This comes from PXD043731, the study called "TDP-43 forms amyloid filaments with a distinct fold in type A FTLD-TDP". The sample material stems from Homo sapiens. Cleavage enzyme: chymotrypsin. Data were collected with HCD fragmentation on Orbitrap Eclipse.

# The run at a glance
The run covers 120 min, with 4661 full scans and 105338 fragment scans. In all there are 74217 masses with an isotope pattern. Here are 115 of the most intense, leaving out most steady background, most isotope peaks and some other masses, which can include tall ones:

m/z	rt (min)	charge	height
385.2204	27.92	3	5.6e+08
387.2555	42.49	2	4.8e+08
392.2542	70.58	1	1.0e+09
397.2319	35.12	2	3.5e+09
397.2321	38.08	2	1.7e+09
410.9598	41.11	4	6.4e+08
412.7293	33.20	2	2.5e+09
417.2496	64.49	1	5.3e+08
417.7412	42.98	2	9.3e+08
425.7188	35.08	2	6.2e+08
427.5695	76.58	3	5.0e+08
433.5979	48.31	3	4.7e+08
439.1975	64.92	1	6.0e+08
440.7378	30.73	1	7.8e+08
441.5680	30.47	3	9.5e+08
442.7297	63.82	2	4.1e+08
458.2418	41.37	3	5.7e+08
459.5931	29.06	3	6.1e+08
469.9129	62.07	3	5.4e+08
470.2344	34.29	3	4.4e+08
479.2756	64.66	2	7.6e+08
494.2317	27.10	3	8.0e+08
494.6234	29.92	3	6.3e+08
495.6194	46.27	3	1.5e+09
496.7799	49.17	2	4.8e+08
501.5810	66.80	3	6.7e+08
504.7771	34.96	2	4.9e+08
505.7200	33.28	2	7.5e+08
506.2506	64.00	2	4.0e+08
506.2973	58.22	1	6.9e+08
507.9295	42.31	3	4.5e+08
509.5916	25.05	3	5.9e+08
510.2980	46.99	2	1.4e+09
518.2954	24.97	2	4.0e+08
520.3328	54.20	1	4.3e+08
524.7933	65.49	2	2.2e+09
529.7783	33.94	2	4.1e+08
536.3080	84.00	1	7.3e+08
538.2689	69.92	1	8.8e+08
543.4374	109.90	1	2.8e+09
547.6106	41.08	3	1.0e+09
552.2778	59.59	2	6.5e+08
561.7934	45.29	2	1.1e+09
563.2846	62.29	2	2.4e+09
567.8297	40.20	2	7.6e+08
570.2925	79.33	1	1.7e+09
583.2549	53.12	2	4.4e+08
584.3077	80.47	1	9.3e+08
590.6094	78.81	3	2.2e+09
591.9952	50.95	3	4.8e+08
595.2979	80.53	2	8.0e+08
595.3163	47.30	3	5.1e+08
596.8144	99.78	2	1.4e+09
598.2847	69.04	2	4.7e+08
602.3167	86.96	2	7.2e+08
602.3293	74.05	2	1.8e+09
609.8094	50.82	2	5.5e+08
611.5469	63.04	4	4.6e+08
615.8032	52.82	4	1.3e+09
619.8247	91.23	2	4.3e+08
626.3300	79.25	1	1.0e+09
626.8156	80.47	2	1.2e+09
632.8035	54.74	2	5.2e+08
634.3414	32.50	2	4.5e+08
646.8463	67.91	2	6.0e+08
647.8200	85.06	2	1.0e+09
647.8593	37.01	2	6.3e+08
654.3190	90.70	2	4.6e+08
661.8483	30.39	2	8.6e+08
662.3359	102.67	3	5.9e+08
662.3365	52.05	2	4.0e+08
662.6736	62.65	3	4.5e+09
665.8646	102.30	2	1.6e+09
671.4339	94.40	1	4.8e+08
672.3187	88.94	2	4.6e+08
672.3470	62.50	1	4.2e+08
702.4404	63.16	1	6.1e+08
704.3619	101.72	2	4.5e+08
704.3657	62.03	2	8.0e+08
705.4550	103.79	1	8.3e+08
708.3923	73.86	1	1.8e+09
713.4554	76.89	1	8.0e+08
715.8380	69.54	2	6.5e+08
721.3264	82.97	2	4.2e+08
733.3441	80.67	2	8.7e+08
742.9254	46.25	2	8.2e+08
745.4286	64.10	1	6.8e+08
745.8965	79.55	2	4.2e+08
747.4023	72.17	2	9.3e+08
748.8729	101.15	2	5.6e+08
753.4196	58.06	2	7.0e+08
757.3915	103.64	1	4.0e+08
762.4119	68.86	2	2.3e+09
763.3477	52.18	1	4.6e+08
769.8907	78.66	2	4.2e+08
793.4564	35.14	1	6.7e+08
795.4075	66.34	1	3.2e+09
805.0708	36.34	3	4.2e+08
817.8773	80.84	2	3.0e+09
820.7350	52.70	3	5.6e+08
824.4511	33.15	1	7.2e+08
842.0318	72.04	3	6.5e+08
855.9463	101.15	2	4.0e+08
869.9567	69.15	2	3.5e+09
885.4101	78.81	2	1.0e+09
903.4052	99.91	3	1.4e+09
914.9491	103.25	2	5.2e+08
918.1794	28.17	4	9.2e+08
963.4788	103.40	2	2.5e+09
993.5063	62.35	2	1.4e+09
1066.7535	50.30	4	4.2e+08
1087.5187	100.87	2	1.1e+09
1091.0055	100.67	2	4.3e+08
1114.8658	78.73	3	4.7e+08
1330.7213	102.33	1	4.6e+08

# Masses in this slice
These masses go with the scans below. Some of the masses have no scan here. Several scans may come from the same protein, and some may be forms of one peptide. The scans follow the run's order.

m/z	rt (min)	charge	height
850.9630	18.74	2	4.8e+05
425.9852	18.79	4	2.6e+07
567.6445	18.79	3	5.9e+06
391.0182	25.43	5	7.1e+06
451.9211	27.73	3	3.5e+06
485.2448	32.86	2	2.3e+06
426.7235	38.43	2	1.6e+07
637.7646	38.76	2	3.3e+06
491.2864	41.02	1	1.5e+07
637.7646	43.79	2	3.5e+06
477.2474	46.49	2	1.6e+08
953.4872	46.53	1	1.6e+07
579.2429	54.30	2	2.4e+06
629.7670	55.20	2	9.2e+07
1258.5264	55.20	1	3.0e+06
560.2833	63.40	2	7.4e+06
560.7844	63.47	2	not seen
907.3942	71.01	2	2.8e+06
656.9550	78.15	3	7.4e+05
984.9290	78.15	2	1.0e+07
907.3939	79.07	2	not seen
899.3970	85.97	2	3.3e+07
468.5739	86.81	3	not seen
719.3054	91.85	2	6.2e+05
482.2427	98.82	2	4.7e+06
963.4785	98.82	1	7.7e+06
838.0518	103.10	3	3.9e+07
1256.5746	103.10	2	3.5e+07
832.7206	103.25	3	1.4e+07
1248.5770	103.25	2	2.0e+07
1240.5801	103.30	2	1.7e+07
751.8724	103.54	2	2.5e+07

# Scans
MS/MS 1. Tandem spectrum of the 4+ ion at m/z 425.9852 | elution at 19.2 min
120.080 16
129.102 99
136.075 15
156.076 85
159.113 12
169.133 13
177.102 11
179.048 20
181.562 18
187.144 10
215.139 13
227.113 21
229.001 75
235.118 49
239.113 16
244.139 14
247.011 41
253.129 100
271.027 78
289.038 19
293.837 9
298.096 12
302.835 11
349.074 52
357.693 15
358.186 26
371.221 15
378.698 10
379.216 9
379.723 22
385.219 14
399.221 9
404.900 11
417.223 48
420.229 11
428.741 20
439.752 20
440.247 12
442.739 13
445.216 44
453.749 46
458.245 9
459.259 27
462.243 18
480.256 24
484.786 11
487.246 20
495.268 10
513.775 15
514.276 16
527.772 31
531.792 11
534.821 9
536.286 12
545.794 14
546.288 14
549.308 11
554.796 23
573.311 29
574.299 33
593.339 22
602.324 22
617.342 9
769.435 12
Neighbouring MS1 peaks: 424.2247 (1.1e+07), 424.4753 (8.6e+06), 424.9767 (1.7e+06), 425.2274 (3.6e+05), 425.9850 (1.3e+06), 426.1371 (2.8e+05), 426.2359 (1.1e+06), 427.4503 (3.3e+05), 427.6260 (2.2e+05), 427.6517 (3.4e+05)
Interpretation: SRNSKPVHTTILNPH
Confidence: very strong
Peak identities: 156.076 y1; 227.113 b2-NH3; 235.118 y2-H2O; 244.139 b2; 253.129 y2; 302.835 b8+++; 358.186 b3; 385.219 b7++; 417.223 a4; 445.216 b4; 453.749 b8++; 462.243 y4-H2O; 480.256 y4; 495.268 b9-H2O++; 536.286 int PVHTT; 545.794 b10-H2O++; 546.288 b10-NH3++; 554.796 b10++; 573.311 b5; 593.339 y5; 602.324 b11-H2O++; 769.435 b7

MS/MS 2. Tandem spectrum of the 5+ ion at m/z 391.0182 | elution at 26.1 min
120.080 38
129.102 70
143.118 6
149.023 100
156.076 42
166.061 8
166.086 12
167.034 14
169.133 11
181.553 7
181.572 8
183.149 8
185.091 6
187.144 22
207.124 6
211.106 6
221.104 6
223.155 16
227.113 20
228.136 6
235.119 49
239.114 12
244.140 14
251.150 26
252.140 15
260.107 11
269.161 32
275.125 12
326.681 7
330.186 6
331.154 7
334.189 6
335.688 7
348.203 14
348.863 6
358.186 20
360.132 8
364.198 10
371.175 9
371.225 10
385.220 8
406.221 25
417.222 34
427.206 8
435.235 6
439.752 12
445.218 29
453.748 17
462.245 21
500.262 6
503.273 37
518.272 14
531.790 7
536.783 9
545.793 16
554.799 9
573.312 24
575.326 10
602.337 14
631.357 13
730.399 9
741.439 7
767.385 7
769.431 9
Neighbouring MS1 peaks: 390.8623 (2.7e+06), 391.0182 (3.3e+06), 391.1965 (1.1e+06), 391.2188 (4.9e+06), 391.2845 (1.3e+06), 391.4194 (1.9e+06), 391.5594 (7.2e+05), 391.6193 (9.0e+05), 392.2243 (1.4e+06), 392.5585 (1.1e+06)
Relative to scan 1, this peptide measures about 250.14 Da heavier. Recurring here: scan 1's b3, b4, b5, b7, b7++, b8++, b10++ and y1. Moved by the same mass: that scan's y2 to 503.273 (y4 here), y4 to 730.399 (y6 here).
Interpretation: SRNSKPVHTTILNPHIH
Confidence: very strong
Peak identities: 156.076 y1; 227.113 b2-NH3; 244.140 b2; 251.150 y2-H2O; 252.140 y4++; 269.161 y2; 326.681 b6-H2O++; 330.186 a3; 334.189 int PVH; 335.688 b6++; 348.203 int PHI; 358.186 b3; 385.220 b7++; 406.221 y3; 417.222 a4; 427.206 b4-H2O; 435.235 int PVHT; 445.218 b4; 453.748 b8++; 462.245 int LNPH; 503.273 y4; 545.793 b10-H2O++; 554.799 b10++; 573.312 b5; 602.337 b11-H2O++; 730.399 y6; 741.439 a7; 769.431 b7

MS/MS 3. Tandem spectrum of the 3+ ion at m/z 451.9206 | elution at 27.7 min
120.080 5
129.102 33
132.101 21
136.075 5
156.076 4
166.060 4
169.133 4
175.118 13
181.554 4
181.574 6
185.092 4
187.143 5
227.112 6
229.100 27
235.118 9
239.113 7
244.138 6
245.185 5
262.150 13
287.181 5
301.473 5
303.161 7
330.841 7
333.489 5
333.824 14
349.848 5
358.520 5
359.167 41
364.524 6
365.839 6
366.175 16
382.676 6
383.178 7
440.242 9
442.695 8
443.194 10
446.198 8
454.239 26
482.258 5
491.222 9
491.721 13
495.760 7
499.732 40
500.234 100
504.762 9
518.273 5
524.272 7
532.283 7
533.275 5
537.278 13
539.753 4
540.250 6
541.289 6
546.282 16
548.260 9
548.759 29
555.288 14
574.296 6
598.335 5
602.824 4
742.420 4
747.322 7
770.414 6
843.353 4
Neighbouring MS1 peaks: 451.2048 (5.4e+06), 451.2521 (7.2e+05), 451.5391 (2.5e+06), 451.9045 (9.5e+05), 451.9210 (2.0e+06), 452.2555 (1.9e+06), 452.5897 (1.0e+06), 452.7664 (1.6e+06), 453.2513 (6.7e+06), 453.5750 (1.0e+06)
Interpretation: SRN[+0.9840]SKPVHTTIL
Confidence: very strong
Peak identities: 132.101 y1; 227.112 b2-NH3; 244.138 b2; 245.185 y2; 359.167 b3; 446.198 b4; 454.239 b8++; 495.760 b9-H2O++; 504.762 b9++; 546.282 b10-H2O++; 555.288 b10++; 574.296 b5; 602.824 b11-H2O++; 742.420 a7; 770.414 b7

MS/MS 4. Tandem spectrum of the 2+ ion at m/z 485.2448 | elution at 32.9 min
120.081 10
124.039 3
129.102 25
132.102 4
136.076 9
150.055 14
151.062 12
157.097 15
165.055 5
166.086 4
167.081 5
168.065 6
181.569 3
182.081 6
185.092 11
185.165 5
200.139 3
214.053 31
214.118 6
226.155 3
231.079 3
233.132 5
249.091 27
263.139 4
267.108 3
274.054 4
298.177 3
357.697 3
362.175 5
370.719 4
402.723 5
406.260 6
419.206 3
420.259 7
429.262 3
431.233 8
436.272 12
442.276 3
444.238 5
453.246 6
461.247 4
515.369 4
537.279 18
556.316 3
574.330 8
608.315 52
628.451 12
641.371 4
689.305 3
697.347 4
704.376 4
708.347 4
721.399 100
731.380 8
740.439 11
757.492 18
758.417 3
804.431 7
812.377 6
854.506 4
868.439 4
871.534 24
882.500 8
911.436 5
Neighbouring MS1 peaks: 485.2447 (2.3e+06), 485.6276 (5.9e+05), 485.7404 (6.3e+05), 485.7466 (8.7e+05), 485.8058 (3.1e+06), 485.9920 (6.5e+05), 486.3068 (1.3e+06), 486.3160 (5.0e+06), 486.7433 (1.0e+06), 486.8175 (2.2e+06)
Interpretation: TM[+15.9949]LATRNF
Confidence: very strong
Peak identities: 120.081 imm(F); 166.086 y1; 185.092 b2-CH4SO; 231.079 b2-H2O; 249.091 b2; 298.177 b3-CH4SO; 362.175 b3; 419.206 y3-NH3; 442.276 int LATR; 453.246 prec-CH4SO++; 537.279 y4; 608.315 y5; 704.376 y6-NH3; 721.399 y6; 868.439 y7

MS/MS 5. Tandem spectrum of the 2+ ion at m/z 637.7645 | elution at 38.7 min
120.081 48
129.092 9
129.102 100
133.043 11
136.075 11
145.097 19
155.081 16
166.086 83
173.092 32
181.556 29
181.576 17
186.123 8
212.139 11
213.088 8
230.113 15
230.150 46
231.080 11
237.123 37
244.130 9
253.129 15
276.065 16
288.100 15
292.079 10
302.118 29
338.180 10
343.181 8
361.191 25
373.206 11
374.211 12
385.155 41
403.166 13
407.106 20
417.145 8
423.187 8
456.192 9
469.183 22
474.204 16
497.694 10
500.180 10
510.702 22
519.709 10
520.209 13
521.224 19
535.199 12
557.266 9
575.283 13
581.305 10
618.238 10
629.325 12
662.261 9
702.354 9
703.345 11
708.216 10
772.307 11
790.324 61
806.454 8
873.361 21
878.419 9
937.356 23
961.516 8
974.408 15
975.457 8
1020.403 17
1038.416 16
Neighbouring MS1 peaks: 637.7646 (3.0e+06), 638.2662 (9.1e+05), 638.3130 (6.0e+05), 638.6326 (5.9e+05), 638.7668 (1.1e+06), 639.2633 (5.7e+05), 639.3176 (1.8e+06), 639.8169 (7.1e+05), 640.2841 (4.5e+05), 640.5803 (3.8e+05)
Interpretation: TKMC[+57.0215]DPGM[+15.9949]TAF
Confidence: very strong
Peak identities: 120.081 imm(F); 133.043 imm(C(cam)); 166.086 y1; 212.139 b2-H2O; 230.150 b2; 237.123 y2; 302.118 int PGM[+15.9949]; 343.181 b3-H2O; 361.191 b3; 403.166 int PGM[+15.9949]T; 407.106 int MC[+57.0215]D; 417.145 int DPGM[+15.9949]; 469.183 b8++; 474.204 int PGM[+15.9949]TA; 510.702 b9-H2O++; 519.709 b9++; 521.224 b4; 535.199 int KMC[+57.0215]D; 575.283 y6-CH4SO; 618.238 b5-H2O; 772.307 b7-H2O; 790.324 b7; 873.361 b8-CH4SO; 937.356 b8; 974.408 b9-CH4SO; 1020.403 b9-H2O; 1038.416 b9

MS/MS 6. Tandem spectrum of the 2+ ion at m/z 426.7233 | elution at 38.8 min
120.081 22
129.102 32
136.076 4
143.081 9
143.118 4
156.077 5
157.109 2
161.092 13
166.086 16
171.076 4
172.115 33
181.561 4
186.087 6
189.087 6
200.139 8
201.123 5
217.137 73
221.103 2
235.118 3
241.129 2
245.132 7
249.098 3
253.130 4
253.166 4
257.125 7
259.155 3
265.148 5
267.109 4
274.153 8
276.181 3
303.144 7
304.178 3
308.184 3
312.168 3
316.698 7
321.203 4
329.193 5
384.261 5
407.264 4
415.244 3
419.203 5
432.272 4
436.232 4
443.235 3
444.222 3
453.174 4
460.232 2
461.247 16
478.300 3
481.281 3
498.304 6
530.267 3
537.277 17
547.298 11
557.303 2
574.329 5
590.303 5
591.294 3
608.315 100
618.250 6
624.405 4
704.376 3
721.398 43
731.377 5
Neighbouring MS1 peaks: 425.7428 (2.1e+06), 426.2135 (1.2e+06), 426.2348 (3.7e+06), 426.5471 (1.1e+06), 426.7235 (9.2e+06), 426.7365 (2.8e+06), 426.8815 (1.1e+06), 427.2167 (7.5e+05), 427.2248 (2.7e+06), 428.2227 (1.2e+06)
Compared with scan 4, this peptide measures about 117.04 Da lighter. The peaks in common include scan 4's y1, y4, y5 and y6. Shifted by that mass: that scan's b3 to 245.132 (b2 here).
Interpretation: MLATRNF
Confidence: very strong
Peak identities: 120.081 imm(F); 166.086 y1; 217.137 a2; 245.132 b2; 329.193 int ATR; 419.203 y3-NH3; 436.232 y3; 443.235 int ATRN; 537.277 y4; 590.303 y5-H2O; 608.315 y5; 704.376 y6-NH3; 721.398 y6

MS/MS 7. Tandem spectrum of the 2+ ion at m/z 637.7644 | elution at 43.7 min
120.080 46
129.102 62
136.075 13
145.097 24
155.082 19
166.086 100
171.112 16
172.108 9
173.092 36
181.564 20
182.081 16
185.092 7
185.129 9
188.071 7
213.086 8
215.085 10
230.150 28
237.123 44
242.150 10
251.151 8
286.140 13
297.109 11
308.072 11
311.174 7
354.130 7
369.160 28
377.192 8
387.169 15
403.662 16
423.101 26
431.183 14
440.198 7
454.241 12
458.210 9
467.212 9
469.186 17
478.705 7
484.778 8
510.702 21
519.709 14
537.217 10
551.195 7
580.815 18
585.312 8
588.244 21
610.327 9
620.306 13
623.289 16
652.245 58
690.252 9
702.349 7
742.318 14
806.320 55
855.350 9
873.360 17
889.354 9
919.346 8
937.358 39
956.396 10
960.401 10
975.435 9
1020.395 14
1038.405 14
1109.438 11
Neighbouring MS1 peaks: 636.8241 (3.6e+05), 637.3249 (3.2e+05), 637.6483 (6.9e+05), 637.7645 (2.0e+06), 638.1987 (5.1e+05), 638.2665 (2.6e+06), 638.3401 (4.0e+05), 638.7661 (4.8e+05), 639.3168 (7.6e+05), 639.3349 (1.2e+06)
The same precursor as scan 5, but 5 min later. A modification may sit on another residue here, which would move the fragments between the two sites. Recurring here: scan 5's b2, b8, b8++, b9, b9++, y1 and y2.
Interpretation: TKM[+15.9949]C[+57.0215]DPGMTAF
Confidence: very strong
Peak identities: 120.080 imm(F); 145.097 int TA-CO; 155.082 int PG; 166.086 y1; 173.092 int TA; 185.092 int DP-CO; 213.086 int DP; 230.150 b2; 237.123 y2; 308.072 int M[+15.9949]C[+57.0215]; 377.192 b3; 387.169 int PGMT; 403.662 b7++; 423.101 int M[+15.9949]C[+57.0215]D; 458.210 int PGMTA; 469.186 b8++; 510.702 b9-H2O++; 519.709 b9++; 537.217 b4; 551.195 int KM[+15.9949]C[+57.0215]D; 588.244 b5-CH4SO; 623.289 y6; 652.245 b5; 742.318 b7-CH4SO; 806.320 b7; 873.360 b8-CH4SO; 919.346 b8-H2O; 937.358 b8; 1020.395 b9-H2O; 1038.405 b9; 1109.438 b10

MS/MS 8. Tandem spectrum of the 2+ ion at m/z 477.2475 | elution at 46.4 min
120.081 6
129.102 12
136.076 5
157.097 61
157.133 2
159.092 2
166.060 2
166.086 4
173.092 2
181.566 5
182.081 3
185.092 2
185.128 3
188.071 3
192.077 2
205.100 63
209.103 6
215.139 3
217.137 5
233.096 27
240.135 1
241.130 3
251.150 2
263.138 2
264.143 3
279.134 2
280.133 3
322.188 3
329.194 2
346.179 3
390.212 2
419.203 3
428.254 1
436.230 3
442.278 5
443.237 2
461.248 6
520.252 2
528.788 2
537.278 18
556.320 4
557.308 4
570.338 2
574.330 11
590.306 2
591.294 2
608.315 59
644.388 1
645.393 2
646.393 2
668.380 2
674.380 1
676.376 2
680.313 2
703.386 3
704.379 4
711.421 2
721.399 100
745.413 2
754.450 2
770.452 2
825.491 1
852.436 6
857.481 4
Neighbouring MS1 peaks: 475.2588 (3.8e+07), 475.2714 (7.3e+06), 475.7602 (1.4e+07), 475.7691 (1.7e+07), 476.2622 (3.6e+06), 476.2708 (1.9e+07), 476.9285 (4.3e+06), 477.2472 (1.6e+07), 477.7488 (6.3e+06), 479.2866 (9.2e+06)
Compared with scan 4, this peptide measures about 15.99 Da lighter. Recurring here: scan 4's y1, y4, y5 and y6. Shifted by that mass: that scan's b2 to 233.096, b3 to 346.179, y7 to 852.436.
Interpretation: TMLATRNF
Confidence: very strong
Peak identities: 120.081 imm(F); 157.133 int LA-CO; 166.086 y1; 173.092 int AT; 185.128 int LA; 205.100 a2; 233.096 b2; 280.133 y2; 329.194 int ATR; 346.179 b3; 419.203 y3-NH3; 436.230 y3; 442.278 int LATR; 443.237 int ATRN; 520.252 y4-NH3; 537.278 y4; 590.306 y5-H2O; 591.294 y5-NH3; 608.315 y5; 703.386 y6-H2O; 704.379 y6-NH3; 721.399 y6; 852.436 y7

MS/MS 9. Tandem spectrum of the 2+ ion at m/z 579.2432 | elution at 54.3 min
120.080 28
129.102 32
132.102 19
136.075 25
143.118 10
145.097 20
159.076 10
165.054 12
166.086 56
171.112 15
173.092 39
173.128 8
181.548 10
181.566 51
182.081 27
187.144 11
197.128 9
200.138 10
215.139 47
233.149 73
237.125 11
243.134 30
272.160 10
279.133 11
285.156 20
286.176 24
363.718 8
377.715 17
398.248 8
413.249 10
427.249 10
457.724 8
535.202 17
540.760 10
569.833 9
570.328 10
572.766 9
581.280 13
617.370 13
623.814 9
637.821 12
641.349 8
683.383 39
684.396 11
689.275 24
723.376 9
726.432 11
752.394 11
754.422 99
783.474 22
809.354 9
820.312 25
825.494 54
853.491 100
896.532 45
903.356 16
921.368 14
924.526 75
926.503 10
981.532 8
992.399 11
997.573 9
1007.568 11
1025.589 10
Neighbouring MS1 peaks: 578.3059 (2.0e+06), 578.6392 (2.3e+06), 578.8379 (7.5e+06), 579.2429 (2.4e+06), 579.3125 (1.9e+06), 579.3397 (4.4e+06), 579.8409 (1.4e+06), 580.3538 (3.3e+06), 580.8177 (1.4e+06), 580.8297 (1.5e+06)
Compared with scan 7, this peptide measures about 117.04 Da lighter. Recurring here: scan 7's y1 and y2. Moved by the same mass: scan 7's b5 to 535.202 (b4 here), b7 to 689.275 (b6 here), b8 to 820.312 (b7 here), b9 to 921.368 (b8 here), b10 to 992.399 (b9 here).
Interpretation: KMC[+57.0215]DPGMTAF
Confidence: strong
Peak identities: 120.080 imm(F); 166.086 y1; 237.125 y2; 535.202 b4; 689.275 b6; 820.312 b7; 903.356 b8-H2O; 921.368 b8; 992.399 b9

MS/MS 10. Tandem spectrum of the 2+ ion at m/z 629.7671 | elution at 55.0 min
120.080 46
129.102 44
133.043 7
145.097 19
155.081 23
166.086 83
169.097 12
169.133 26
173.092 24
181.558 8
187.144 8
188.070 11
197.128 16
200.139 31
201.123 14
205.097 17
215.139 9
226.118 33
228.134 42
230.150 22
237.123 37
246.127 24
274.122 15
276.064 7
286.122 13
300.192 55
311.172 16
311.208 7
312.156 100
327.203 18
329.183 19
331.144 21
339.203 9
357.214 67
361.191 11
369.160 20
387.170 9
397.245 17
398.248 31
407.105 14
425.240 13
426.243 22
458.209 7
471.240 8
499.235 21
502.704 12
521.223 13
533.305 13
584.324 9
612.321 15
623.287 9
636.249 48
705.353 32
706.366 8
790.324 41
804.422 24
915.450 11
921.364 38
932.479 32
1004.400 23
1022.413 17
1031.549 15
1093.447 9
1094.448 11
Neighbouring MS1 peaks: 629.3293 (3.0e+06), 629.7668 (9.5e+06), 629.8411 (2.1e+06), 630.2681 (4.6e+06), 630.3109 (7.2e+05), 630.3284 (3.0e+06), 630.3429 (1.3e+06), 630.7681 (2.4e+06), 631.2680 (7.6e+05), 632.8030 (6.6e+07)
Relative to scan 7, this peptide measures about 15.99 Da lighter. Recurring here: that scan's b2, y1, y2 and y6. Moved by the same mass: that scan's b3 to 361.191, b4 to 521.223, b5 to 636.249, b7 to 790.324, b8 to 921.364.
Interpretation: TKMC[+57.0215]DPGMTAF
Confidence: very strong
Peak identities: 120.080 imm(F); 133.043 imm(C(cam)); 166.086 y1; 230.150 b2; 237.123 y2; 286.122 int PGM; 361.191 b3; 387.170 int PGMT; 407.105 int MC[+57.0215]D; 458.209 int PGMTA; 502.704 b9-H2O++; 521.223 b4; 623.287 y6; 636.249 b5; 790.324 b7; 921.364 b8; 1004.400 b9-H2O; 1022.413 b9; 1093.447 b10; 1094.448 b10 isotope

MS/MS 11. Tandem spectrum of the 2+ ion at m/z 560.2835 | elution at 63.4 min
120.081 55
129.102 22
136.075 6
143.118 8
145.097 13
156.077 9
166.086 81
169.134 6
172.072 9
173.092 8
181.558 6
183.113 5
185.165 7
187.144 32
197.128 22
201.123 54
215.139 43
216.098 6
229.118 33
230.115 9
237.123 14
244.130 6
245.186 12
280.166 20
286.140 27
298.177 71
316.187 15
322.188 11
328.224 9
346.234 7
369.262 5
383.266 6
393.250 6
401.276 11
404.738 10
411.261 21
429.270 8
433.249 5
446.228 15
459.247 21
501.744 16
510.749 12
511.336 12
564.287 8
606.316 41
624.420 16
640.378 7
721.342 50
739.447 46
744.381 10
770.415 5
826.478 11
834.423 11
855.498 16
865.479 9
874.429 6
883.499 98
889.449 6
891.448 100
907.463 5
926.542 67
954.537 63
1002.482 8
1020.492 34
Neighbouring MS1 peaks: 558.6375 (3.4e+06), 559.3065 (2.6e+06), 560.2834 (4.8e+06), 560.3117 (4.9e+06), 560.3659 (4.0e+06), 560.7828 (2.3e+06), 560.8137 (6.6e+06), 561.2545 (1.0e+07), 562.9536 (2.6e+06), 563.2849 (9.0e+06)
Interpretation: VEGLDFHRF
Confidence: very strong
Peak identities: 120.081 imm(F); 166.086 y1; 201.123 a2; 229.118 b2; 286.140 b3; 322.188 y2; 446.228 y7++; 459.247 y3; 501.744 y8-H2O++; 510.749 y8++; 606.316 y4; 721.342 y5; 834.423 y6; 874.429 y7-NH3; 891.448 y7; 1002.482 y8-H2O; 1020.492 y8

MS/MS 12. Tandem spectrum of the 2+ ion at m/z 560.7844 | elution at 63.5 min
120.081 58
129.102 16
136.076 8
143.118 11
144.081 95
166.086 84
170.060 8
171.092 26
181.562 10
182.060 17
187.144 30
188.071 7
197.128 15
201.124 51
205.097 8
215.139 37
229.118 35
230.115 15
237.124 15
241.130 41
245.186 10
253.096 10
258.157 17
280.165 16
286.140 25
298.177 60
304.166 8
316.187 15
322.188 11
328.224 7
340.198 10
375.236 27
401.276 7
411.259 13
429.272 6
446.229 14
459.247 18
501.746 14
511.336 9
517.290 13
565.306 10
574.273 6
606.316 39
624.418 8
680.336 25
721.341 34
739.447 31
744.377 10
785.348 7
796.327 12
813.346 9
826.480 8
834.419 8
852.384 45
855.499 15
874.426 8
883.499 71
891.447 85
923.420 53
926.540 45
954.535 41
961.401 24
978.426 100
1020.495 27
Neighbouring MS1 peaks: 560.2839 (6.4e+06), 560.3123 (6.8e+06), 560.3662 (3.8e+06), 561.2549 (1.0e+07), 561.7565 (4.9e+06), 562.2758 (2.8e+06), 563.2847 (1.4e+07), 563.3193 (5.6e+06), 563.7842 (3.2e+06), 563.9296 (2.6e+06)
Interpretation: VEGLDFHRF as its M+1 isotope
Confidence: very strong
Peak identities: 120.081 imm(F); 166.086 y1; 201.124 a2; 229.118 b2; 286.140 b3; 322.188 y2; 446.229 y7++; 459.247 y3; 501.746 y8-H2O++; 606.316 y4; 721.341 y5; 834.419 y6; 874.426 y7-NH3; 891.447 y7; 1020.495 y8

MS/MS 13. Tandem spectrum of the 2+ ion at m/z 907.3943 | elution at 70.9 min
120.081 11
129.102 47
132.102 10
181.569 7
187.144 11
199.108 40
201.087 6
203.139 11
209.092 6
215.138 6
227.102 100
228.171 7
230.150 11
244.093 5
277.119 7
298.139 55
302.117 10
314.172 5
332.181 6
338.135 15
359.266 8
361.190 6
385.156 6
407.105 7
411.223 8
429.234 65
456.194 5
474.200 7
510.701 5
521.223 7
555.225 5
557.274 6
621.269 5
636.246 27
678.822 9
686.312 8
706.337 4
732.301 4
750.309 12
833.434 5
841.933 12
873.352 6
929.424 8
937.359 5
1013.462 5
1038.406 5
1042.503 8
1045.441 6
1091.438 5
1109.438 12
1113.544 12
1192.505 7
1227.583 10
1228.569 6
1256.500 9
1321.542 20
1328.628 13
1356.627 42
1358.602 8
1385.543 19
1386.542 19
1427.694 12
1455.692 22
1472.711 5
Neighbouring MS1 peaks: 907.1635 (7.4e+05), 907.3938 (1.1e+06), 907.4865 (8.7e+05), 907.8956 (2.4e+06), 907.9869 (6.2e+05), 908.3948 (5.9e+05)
Compared with scan 5, the neutral mass is about 539.26 Da heavier. The peaks in common include that scan's b2, b3, b4, b8 and b9.
Interpretation: TKMC[+57.0215]DPGM[+15.9949]TAFEPEAL
Confidence: strong
Peak identities: 120.081 imm(F); 132.102 y1; 203.139 y2; 230.150 b2; 298.139 int PEA; 302.117 int PGM[+15.9949]; 314.172 y3-H2O; 332.181 y3; 361.190 b3; 407.105 int MC[+57.0215]D; 411.223 y4-H2O; 429.234 y4; 474.200 int PGM[+15.9949]TA; 510.701 b9-H2O++; 521.223 b4; 555.225 b10++; 621.269 int PGM[+15.9949]TAF; 636.246 b5; 937.359 b8; 1038.406 b9; 1045.441 b10-CH4SO; 1091.438 b10-H2O; 1109.438 b10; 1192.505 b11-CH4SO; 1256.500 b11; 1385.543 b12; 1386.542 b12 isotope

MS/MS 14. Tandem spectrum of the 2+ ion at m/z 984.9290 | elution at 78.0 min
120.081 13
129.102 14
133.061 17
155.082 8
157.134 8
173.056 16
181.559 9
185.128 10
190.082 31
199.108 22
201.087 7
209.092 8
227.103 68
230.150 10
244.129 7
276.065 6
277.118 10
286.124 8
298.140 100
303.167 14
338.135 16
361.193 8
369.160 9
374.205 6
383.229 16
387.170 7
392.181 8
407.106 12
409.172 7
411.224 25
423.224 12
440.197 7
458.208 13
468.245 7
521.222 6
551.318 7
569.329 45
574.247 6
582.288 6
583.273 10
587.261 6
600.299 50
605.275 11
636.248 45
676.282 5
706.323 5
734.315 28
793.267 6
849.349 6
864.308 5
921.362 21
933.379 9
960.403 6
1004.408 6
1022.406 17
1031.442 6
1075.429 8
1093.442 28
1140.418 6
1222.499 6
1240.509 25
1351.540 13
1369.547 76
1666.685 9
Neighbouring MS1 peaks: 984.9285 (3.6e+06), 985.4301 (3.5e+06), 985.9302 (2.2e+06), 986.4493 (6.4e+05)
Compared with scan 10, the neutral mass is about 710.32 Da heavier. The peaks in common include scan 10's b2, b3, b4, b5, b8, b9 and b10.
Interpretation: TKMC[+57.0215]DPGMTAFEPEALGN
Confidence: very strong
Peak identities: 120.081 imm(F); 133.061 y1; 155.082 int PG; 157.134 int AL-CO; 173.056 y2-NH3; 185.128 int AL; 190.082 y2; 199.108 int EP-CO; 201.087 int EA; 209.092 int EP-H2O; 227.103 int EP; 230.150 b2; 276.065 int C[+57.0215]D; 277.118 int FE; 286.124 int PGM; 298.140 int PEA; 303.167 y3; 361.193 b3; 374.205 y4; 387.170 int PGMT; 407.106 int MC[+57.0215]D; 411.224 int PEAL; 458.208 int PGMTA; 468.245 int PEALG; 521.222 b4; 582.288 y6-H2O; 583.273 y6-NH3; 600.299 y6; 605.275 int PGMTAF; 636.248 b5; 676.282 b12-H2O++; 921.362 b8; 1004.408 b9-H2O; 1022.406 b9; 1075.429 b10-H2O; 1093.442 b10; 1222.499 b11-H2O; 1240.509 b11; 1351.540 b12-H2O; 1369.547 b12; 1666.685 b15

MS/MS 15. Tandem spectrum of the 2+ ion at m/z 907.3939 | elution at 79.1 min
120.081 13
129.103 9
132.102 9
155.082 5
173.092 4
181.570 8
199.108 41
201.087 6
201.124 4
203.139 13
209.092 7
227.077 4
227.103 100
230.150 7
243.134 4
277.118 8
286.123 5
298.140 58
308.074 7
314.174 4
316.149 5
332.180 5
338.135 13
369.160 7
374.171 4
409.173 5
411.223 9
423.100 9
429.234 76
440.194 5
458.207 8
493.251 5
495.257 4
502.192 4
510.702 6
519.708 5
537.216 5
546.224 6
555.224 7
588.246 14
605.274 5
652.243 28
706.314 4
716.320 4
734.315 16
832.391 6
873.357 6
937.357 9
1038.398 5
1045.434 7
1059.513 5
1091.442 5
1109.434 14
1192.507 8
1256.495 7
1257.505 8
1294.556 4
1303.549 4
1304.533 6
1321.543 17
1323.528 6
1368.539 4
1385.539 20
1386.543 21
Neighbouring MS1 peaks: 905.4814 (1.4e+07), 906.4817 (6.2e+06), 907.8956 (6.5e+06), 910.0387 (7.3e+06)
The same precursor as scan 13, but 8 min later. A modification may sit on another residue here, which would move the fragments between the two sites. The peaks in common include scan 13's b8, b9, b10, b10++, y1, y2, y3 and y4.
Interpretation: TKM[+15.9949]C[+57.0215]DPGMTAFEPEAL
Confidence: very strong
Peak identities: 120.081 imm(F); 132.102 y1; 203.139 y2; 230.150 b2; 286.123 int PGM; 298.140 int PEA; 314.174 y3-H2O; 332.180 y3; 374.171 int FEP; 411.223 y4-H2O; 423.100 int M[+15.9949]C[+57.0215]D; 429.234 y4; 458.207 int PGMTA; 510.702 b9-H2O++; 519.708 b9++; 537.216 b4; 546.224 b10-H2O++; 555.224 b10++; 588.246 b5-CH4SO; 605.274 int PGMTAF; 652.243 b5; 873.357 b8-CH4SO; 937.357 b8; 1038.398 b9; 1109.434 b10; 1192.507 b11-CH4SO; 1368.539 b12-NH3

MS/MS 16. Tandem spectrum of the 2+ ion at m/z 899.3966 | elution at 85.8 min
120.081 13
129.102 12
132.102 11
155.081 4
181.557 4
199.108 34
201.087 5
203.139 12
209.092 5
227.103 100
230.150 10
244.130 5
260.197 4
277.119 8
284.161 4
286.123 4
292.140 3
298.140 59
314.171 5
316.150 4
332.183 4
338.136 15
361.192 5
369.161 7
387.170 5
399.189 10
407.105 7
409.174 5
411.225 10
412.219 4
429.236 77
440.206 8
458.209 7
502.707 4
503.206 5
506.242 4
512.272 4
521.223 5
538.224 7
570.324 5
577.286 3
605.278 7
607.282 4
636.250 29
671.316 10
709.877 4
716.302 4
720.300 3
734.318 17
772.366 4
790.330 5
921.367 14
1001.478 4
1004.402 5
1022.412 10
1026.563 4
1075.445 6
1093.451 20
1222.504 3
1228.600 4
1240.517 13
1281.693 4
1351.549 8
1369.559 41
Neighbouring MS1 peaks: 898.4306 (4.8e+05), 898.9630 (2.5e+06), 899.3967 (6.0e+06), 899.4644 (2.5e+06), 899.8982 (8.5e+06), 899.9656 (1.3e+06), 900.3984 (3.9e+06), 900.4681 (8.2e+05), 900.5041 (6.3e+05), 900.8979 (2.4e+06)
Relative to scan 15, this peptide measures about 15.99 Da lighter. The peaks in common include scan 15's b2, y1, y2, y3 and y4. Shifted by that mass: scan 15's b4 to 521.223, b5 to 636.250, b8 to 921.367, b9 to 1022.412, b10 to 1093.451.
Interpretation: TKMC[+57.0215]DPGMTAFEPEAL
Confidence: very strong
Peak identities: 120.081 imm(F); 132.102 y1; 155.081 int PG; 199.108 int EP-CO; 201.087 int EA; 203.139 y2; 209.092 int EP-H2O; 227.103 int EP; 230.150 b2; 277.119 int FE; 286.123 int PGM; 298.140 int PEA; 314.171 y3-H2O; 332.183 y3; 361.192 b3; 387.170 int PGMT; 407.105 int MC[+57.0215]D; 411.225 y4-H2O; 429.236 y4; 458.209 int PGMTA; 502.707 b9-H2O++; 503.206 b4-H2O; 521.223 b4; 538.224 b10-H2O++; 605.278 int PGMTAF; 636.250 b5; 790.330 b7; 921.367 b8; 1004.402 b9-H2O; 1022.412 b9; 1075.445 b10-H2O; 1093.451 b10; 1222.504 b11-H2O; 1240.517 b11; 1351.549 b12-H2O; 1369.559 b12

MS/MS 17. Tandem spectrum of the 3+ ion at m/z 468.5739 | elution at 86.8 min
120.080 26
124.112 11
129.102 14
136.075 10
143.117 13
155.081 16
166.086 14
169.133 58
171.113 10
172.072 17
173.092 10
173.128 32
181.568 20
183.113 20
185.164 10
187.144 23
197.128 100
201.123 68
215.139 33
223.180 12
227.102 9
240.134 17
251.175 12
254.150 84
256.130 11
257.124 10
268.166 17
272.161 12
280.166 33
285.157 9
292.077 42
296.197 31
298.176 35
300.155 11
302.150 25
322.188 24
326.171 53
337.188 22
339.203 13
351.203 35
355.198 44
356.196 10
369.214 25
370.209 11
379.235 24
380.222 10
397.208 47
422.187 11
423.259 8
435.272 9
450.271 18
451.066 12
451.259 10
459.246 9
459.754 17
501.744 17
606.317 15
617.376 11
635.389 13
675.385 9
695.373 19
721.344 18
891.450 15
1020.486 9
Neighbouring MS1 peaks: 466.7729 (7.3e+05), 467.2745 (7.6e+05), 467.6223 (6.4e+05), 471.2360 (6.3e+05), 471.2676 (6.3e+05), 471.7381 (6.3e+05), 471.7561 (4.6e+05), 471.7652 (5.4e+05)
Compared with scan 11, this peptide measures about 284.15 Da heavier. Recurring here: that scan's y1, y2, y3, y4, y5, y7 and y8.
Interpretation: GNLVEGLDFHRF
Confidence: strong
Peak identities: 120.080 imm(F); 166.086 y1; 172.072 b2; 285.157 b3; 322.188 y2; 459.246 y3; 501.744 y8-H2O++; 606.317 y4; 721.344 y5; 891.450 y7; 1020.486 y8

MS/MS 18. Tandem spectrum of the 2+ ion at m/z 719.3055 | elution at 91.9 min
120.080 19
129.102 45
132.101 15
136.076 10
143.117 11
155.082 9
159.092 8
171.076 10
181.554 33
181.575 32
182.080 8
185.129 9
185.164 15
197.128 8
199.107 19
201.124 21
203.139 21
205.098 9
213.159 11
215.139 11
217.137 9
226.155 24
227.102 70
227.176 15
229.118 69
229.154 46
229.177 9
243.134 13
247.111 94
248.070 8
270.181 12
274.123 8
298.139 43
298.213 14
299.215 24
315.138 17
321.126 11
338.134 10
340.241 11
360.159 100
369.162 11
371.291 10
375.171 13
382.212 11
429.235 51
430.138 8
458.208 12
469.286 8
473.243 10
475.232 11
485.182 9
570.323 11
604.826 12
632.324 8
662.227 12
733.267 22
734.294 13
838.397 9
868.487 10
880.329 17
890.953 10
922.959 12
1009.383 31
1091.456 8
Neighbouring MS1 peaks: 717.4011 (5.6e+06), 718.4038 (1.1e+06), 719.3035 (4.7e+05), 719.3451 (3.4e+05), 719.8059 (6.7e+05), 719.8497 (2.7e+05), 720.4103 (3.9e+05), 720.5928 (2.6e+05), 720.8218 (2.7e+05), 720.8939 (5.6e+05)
Compared with scan 16, the neutral mass is about 360.18 Da lighter. Shared peaks include scan 16's y1, y2 and y4. Moved by the same mass: that scan's b7 to 430.138 (b4 here), b9 to 662.227 (b6 here), b10 to 733.267 (b7 here), b11 to 880.329 (b8 here), b12 to 1009.383 (b9 here).
Interpretation: C[+57.0215]DPGMTAFEPEAL
Confidence: very strong
Peak identities: 120.080 imm(F); 132.101 y1; 185.129 y2-H2O; 203.139 y2; 248.070 a2; 429.235 y4; 430.138 b4; 662.227 b6; 733.267 b7; 880.329 b8; 1009.383 b9

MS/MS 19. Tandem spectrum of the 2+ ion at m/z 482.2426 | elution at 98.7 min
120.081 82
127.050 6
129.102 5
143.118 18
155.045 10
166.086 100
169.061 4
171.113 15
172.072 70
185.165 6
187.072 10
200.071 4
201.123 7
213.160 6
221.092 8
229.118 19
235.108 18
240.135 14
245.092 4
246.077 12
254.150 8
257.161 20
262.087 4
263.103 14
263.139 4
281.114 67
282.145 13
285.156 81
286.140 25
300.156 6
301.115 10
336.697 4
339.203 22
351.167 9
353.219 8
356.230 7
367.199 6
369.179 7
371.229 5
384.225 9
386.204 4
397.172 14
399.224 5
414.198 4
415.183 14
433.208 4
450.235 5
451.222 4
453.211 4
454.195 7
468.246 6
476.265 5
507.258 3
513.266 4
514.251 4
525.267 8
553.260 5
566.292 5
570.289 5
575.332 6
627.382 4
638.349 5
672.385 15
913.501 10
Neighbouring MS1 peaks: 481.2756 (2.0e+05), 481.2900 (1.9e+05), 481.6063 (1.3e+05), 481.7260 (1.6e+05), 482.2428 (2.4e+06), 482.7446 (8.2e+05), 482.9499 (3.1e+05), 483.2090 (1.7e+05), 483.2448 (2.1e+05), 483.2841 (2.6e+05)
Against scan 17, the neutral mass is about 440.23 Da lighter. Shared peaks include scan 17's b2, b3 and y1. Moved by the same mass: that scan's y5 to 281.114 (y2 here), y7 to 451.222 (y4 here).
Interpretation: GNLVEGLDF
Confidence: very strong
Peak identities: 120.081 imm(F); 143.118 int GL-CO; 155.045 b2-NH3; 166.086 y1; 169.061 int EG-H2O; 171.113 int GL; 172.072 b2; 185.165 int LV-CO; 187.072 int EG; 201.123 int VE-CO; 213.160 int LV; 229.118 int VE; 257.161 a3; 263.103 y2-H2O; 281.114 y2; 282.145 int EGL-H2O; 285.156 b3; 286.140 int VEG; 300.156 int EGL; 356.230 a4; 367.199 b4-NH3; 384.225 b4; 399.224 int LVEG; 415.183 int EGLD; 433.208 y4-H2O; 451.222 y4; 513.266 b5; 553.260 b6-NH3; 570.289 b6

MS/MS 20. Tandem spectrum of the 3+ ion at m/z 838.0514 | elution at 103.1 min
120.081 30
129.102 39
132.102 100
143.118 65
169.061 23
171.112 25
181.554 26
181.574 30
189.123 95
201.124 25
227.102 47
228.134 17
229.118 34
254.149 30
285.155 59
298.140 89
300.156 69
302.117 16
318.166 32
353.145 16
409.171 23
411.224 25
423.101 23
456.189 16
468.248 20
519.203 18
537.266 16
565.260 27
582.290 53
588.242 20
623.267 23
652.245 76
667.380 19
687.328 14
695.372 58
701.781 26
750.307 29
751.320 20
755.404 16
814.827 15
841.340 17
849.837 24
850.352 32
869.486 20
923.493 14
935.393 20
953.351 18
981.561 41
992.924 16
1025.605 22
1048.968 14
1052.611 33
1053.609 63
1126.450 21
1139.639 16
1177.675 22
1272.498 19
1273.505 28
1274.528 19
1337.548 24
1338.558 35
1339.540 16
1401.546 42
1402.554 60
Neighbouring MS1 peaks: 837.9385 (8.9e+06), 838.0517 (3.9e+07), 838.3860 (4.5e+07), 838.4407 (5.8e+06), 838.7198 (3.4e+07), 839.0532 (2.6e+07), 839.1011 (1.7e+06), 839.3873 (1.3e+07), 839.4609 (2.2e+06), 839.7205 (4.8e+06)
Interpretation: TKM[+15.9949]C[+57.0215]DPGM[+15.9949]TAFEPEALGNLVEGL
Confidence: strong
Peak identities: 120.081 imm(F); 132.102 y1; 171.112 y2-H2O; 189.123 y2; 285.155 int LGN; 298.140 int PEA; 300.156 y3-H2O; 302.117 int PGM[+15.9949]; 318.166 y3; 411.224 int PEAL; 423.101 int M[+15.9949]C[+57.0215]D; 468.248 int PEALG; 519.203 b4-H2O; 582.290 int PEALGN; 588.242 b5-CH4SO; 652.245 b5; 841.340 b15-NH3++; 849.837 b15++; 953.351 b8; 1272.498 b11; 1273.505 b11 isotope; 1337.548 b12-CH4SO; 1338.558 b12-CH4SO isotope; 1401.546 b12; 1402.554 b12 isotope

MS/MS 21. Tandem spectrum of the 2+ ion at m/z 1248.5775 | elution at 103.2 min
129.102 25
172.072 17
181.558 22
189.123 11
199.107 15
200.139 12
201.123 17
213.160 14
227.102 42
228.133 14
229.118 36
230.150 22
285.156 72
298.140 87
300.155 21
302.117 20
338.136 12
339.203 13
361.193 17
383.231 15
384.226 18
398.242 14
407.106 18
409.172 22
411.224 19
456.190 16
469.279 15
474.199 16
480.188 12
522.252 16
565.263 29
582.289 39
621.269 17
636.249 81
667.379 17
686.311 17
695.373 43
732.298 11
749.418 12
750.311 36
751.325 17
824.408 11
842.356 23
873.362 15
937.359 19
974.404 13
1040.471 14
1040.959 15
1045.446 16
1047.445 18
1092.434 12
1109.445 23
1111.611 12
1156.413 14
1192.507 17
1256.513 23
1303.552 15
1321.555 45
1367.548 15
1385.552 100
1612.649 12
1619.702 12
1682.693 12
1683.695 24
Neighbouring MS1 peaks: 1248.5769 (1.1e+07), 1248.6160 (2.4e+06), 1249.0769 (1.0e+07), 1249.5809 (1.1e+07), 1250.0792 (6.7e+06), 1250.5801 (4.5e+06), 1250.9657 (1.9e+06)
Relative to scan 20, this peptide measures about 15.99 Da lighter. Recurring here: that scan's y2. Shifted by that mass: scan 20's b5 to 636.249, b8 to 937.359, b11 to 1256.513, b12 to 1385.552.
Interpretation: TKMC[+57.0215]DPGM[+15.9949]TAFEPEALGNLVEGL
Confidence: strong
Peak identities: 189.123 y2; 230.150 b2; 285.156 int LGN; 298.140 int PEA; 300.155 y3-H2O; 302.117 int PGM[+15.9949]; 361.193 b3; 384.226 int GNLV; 398.242 int LGNL; 407.106 int MC[+57.0215]D; 411.224 int PEAL; 474.199 int PGM[+15.9949]TA; 582.289 int PEALGN; 621.269 int PGM[+15.9949]TAF; 636.249 b5; 873.362 b8-CH4SO; 937.359 b8; 974.404 b9-CH4SO; 1040.471 b19++; 1045.446 b10-CH4SO; 1092.434 b10-NH3; 1109.445 b10; 1111.611 y11; 1192.507 b11-CH4SO; 1256.513 b11; 1321.555 b12-CH4SO; 1367.548 b12-H2O; 1385.552 b12; 1682.693 b15

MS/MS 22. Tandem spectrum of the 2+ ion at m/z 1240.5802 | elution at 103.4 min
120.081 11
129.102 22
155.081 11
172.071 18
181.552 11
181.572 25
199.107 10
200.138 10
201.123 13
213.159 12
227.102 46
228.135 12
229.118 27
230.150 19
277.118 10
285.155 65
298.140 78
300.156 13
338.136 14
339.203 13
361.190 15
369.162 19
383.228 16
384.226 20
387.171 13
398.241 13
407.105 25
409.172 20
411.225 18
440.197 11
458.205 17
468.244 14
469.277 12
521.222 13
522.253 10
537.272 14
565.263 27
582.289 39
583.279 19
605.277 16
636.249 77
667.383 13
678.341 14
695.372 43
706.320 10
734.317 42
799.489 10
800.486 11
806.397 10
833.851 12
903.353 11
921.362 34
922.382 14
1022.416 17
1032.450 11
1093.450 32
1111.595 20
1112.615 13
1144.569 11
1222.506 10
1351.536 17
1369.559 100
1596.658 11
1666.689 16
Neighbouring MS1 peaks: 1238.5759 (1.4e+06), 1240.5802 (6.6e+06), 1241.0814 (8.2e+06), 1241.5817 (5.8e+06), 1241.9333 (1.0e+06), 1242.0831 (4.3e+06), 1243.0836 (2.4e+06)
Against scan 21, the neutral mass is about 15.99 Da lighter. Shared peaks include scan 21's b2, b3, b5 and y11. Shifted by that mass: that scan's b8 to 921.362, b10 to 1093.450, b12 to 1369.559, b15 to 1666.689.
Interpretation: TKMC[+57.0215]DPGMTAFEPEALGNLVEGL
Confidence: strong
Peak identities: 120.081 imm(F); 230.150 b2; 285.155 int LGN; 298.140 int PEA; 300.156 y3-H2O; 361.190 b3; 384.226 int GNLV; 387.171 int PGMT; 398.241 int LGNL; 407.105 int MC[+57.0215]D; 411.225 int PEAL; 458.205 int PGMTA; 468.244 int PEALG; 521.222 b4; 582.289 int PEALGN; 605.277 int PGMTAF; 636.249 b5; 833.851 b15++; 903.353 b8-H2O; 921.362 b8; 1022.416 b9; 1093.450 b10; 1111.595 y11; 1222.506 b11-H2O; 1351.536 b12-H2O; 1369.559 b12; 1666.689 b15

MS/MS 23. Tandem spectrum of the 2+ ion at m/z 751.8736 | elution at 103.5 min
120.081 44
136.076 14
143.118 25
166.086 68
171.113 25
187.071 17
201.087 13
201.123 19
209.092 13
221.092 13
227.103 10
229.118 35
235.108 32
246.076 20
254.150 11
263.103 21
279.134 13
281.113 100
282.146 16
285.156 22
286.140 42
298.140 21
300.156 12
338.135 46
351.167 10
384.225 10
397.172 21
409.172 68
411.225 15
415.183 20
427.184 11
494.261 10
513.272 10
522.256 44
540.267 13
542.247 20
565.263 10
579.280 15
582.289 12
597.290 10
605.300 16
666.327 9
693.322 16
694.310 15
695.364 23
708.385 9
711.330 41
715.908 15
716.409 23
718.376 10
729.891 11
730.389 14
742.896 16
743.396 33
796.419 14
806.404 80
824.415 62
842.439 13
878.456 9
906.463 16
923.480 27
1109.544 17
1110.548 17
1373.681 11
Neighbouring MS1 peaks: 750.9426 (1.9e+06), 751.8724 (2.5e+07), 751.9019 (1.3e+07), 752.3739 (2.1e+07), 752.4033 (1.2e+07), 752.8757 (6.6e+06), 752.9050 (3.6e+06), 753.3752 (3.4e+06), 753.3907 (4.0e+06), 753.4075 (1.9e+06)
Relative to scan 19, the neutral mass is about 539.26 Da heavier. Recurring here: scan 19's y1 and y2. Moved by the same mass: scan 19's b2 to 711.330 (b7 here), b3 to 824.415 (b8 here), b4 to 923.480 (b9 here), b6 to 1109.544 (b11 here).
Interpretation: EPEALGNLVEGLDF
Confidence: very strong
Peak identities: 120.081 imm(F); 143.118 int LG-CO; 166.086 y1; 171.113 int LG; 187.071 int EG; 201.087 int EA; 201.123 int VE-CO; 209.092 b2-H2O; 227.103 b2; 229.118 int VE; 263.103 y2-H2O; 281.113 y2; 282.146 int EGL-H2O; 285.156 int LGN; 286.140 int VEG; 298.140 int PEA; 300.156 int EGL; 338.135 b3-H2O; 384.225 int GNLV; 409.172 b4-H2O; 411.225 int PEAL; 415.183 int EGLD; 427.184 b4; 522.256 b5-H2O; 540.267 b5; 579.280 b6-H2O; 582.289 int PEALGN; 597.290 b6; 693.322 b7-H2O; 694.310 b7-NH3; 711.330 b7; 796.419 a8; 806.404 b8-H2O; 824.415 b8; 906.463 y8; 923.480 b9; 1109.544 b11; 1110.548 b11 isotope; 1373.681 y13

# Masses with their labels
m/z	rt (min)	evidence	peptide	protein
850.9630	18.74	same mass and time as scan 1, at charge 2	SRNSKPVHTTILNPH	CAMK2A
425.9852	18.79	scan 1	SRNSKPVHTTILNPH	CAMK2A
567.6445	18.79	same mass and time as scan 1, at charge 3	SRNSKPVHTTILNPH	CAMK2A
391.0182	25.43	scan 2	SRNSKPVHTTILNPHIH	CAMK2A
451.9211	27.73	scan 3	SRN[+0.9840]SKPVHTTIL	CAMK2A
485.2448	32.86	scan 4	TM[+15.9949]LATRNF	CAMK2A (or a close relative)
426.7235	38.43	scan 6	MLATRNF	CAMK2A (or a close relative)
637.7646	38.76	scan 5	TKMC[+57.0215]DPGM[+15.9949]TAF	CAMK2A
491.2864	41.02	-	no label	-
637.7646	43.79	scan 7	TKM[+15.9949]C[+57.0215]DPGMTAF	CAMK2A
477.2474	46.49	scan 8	TMLATRNF	CAMK2A (or a close relative)
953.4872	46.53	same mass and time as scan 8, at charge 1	TMLATRNF	CAMK2A (or a close relative)
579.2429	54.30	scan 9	KMC[+57.0215]DPGMTAF	CAMK2A
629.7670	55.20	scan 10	TKMC[+57.0215]DPGMTAF	CAMK2A
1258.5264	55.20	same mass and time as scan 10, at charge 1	TKMC[+57.0215]DPGMTAF	CAMK2A
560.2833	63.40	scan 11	VEGLDFHRF	CAMK2A
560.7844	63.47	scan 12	VEGLDFHRF as its M+1 isotope	CAMK2A
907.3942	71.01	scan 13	TKMC[+57.0215]DPGM[+15.9949]TAFEPEAL	CAMK2A
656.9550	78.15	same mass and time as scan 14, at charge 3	TKMC[+57.0215]DPGMTAFEPEALGN	CAMK2A
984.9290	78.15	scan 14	TKMC[+57.0215]DPGMTAFEPEALGN	CAMK2A
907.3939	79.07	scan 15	TKM[+15.9949]C[+57.0215]DPGMTAFEPEAL	CAMK2A
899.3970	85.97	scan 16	TKMC[+57.0215]DPGMTAFEPEAL	CAMK2A
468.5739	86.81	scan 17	GNLVEGLDFHRF	CAMK2A
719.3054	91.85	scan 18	C[+57.0215]DPGMTAFEPEAL	CAMK2A
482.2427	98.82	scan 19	GNLVEGLDF	CAMK2A
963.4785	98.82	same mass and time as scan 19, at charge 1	GNLVEGLDF	CAMK2A
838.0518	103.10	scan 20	TKM[+15.9949]C[+57.0215]DPGM[+15.9949]TAFEPEALGNLVEGL	CAMK2A
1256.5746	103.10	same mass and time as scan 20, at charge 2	TKM[+15.9949]C[+57.0215]DPGM[+15.9949]TAFEPEALGNLVEGL	CAMK2A
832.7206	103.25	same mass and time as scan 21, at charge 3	TKMC[+57.0215]DPGM[+15.9949]TAFEPEALGNLVEGL	CAMK2A
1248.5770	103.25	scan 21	TKMC[+57.0215]DPGM[+15.9949]TAFEPEALGNLVEGL	CAMK2A
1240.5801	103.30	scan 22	TKMC[+57.0215]DPGMTAFEPEALGNLVEGL	CAMK2A
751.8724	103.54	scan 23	EPEALGNLVEGLDF	CAMK2A

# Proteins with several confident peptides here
- Scans 1, 2, 3, 4, 5, 6, 7, 8, 9, 10, 11, 12, 13, 14, 15, 16, 17, 18, 19, 20, 21, 22 and 23: 15 peptides of Calcium/calmodulin-dependent protein kinase type II subunit alpha (CAMK2A, Q9UQM7). These scans cover residues 306-313, 370-397 and 404-420 of its 478 residues. 2 of the peptides could also come from a close relative.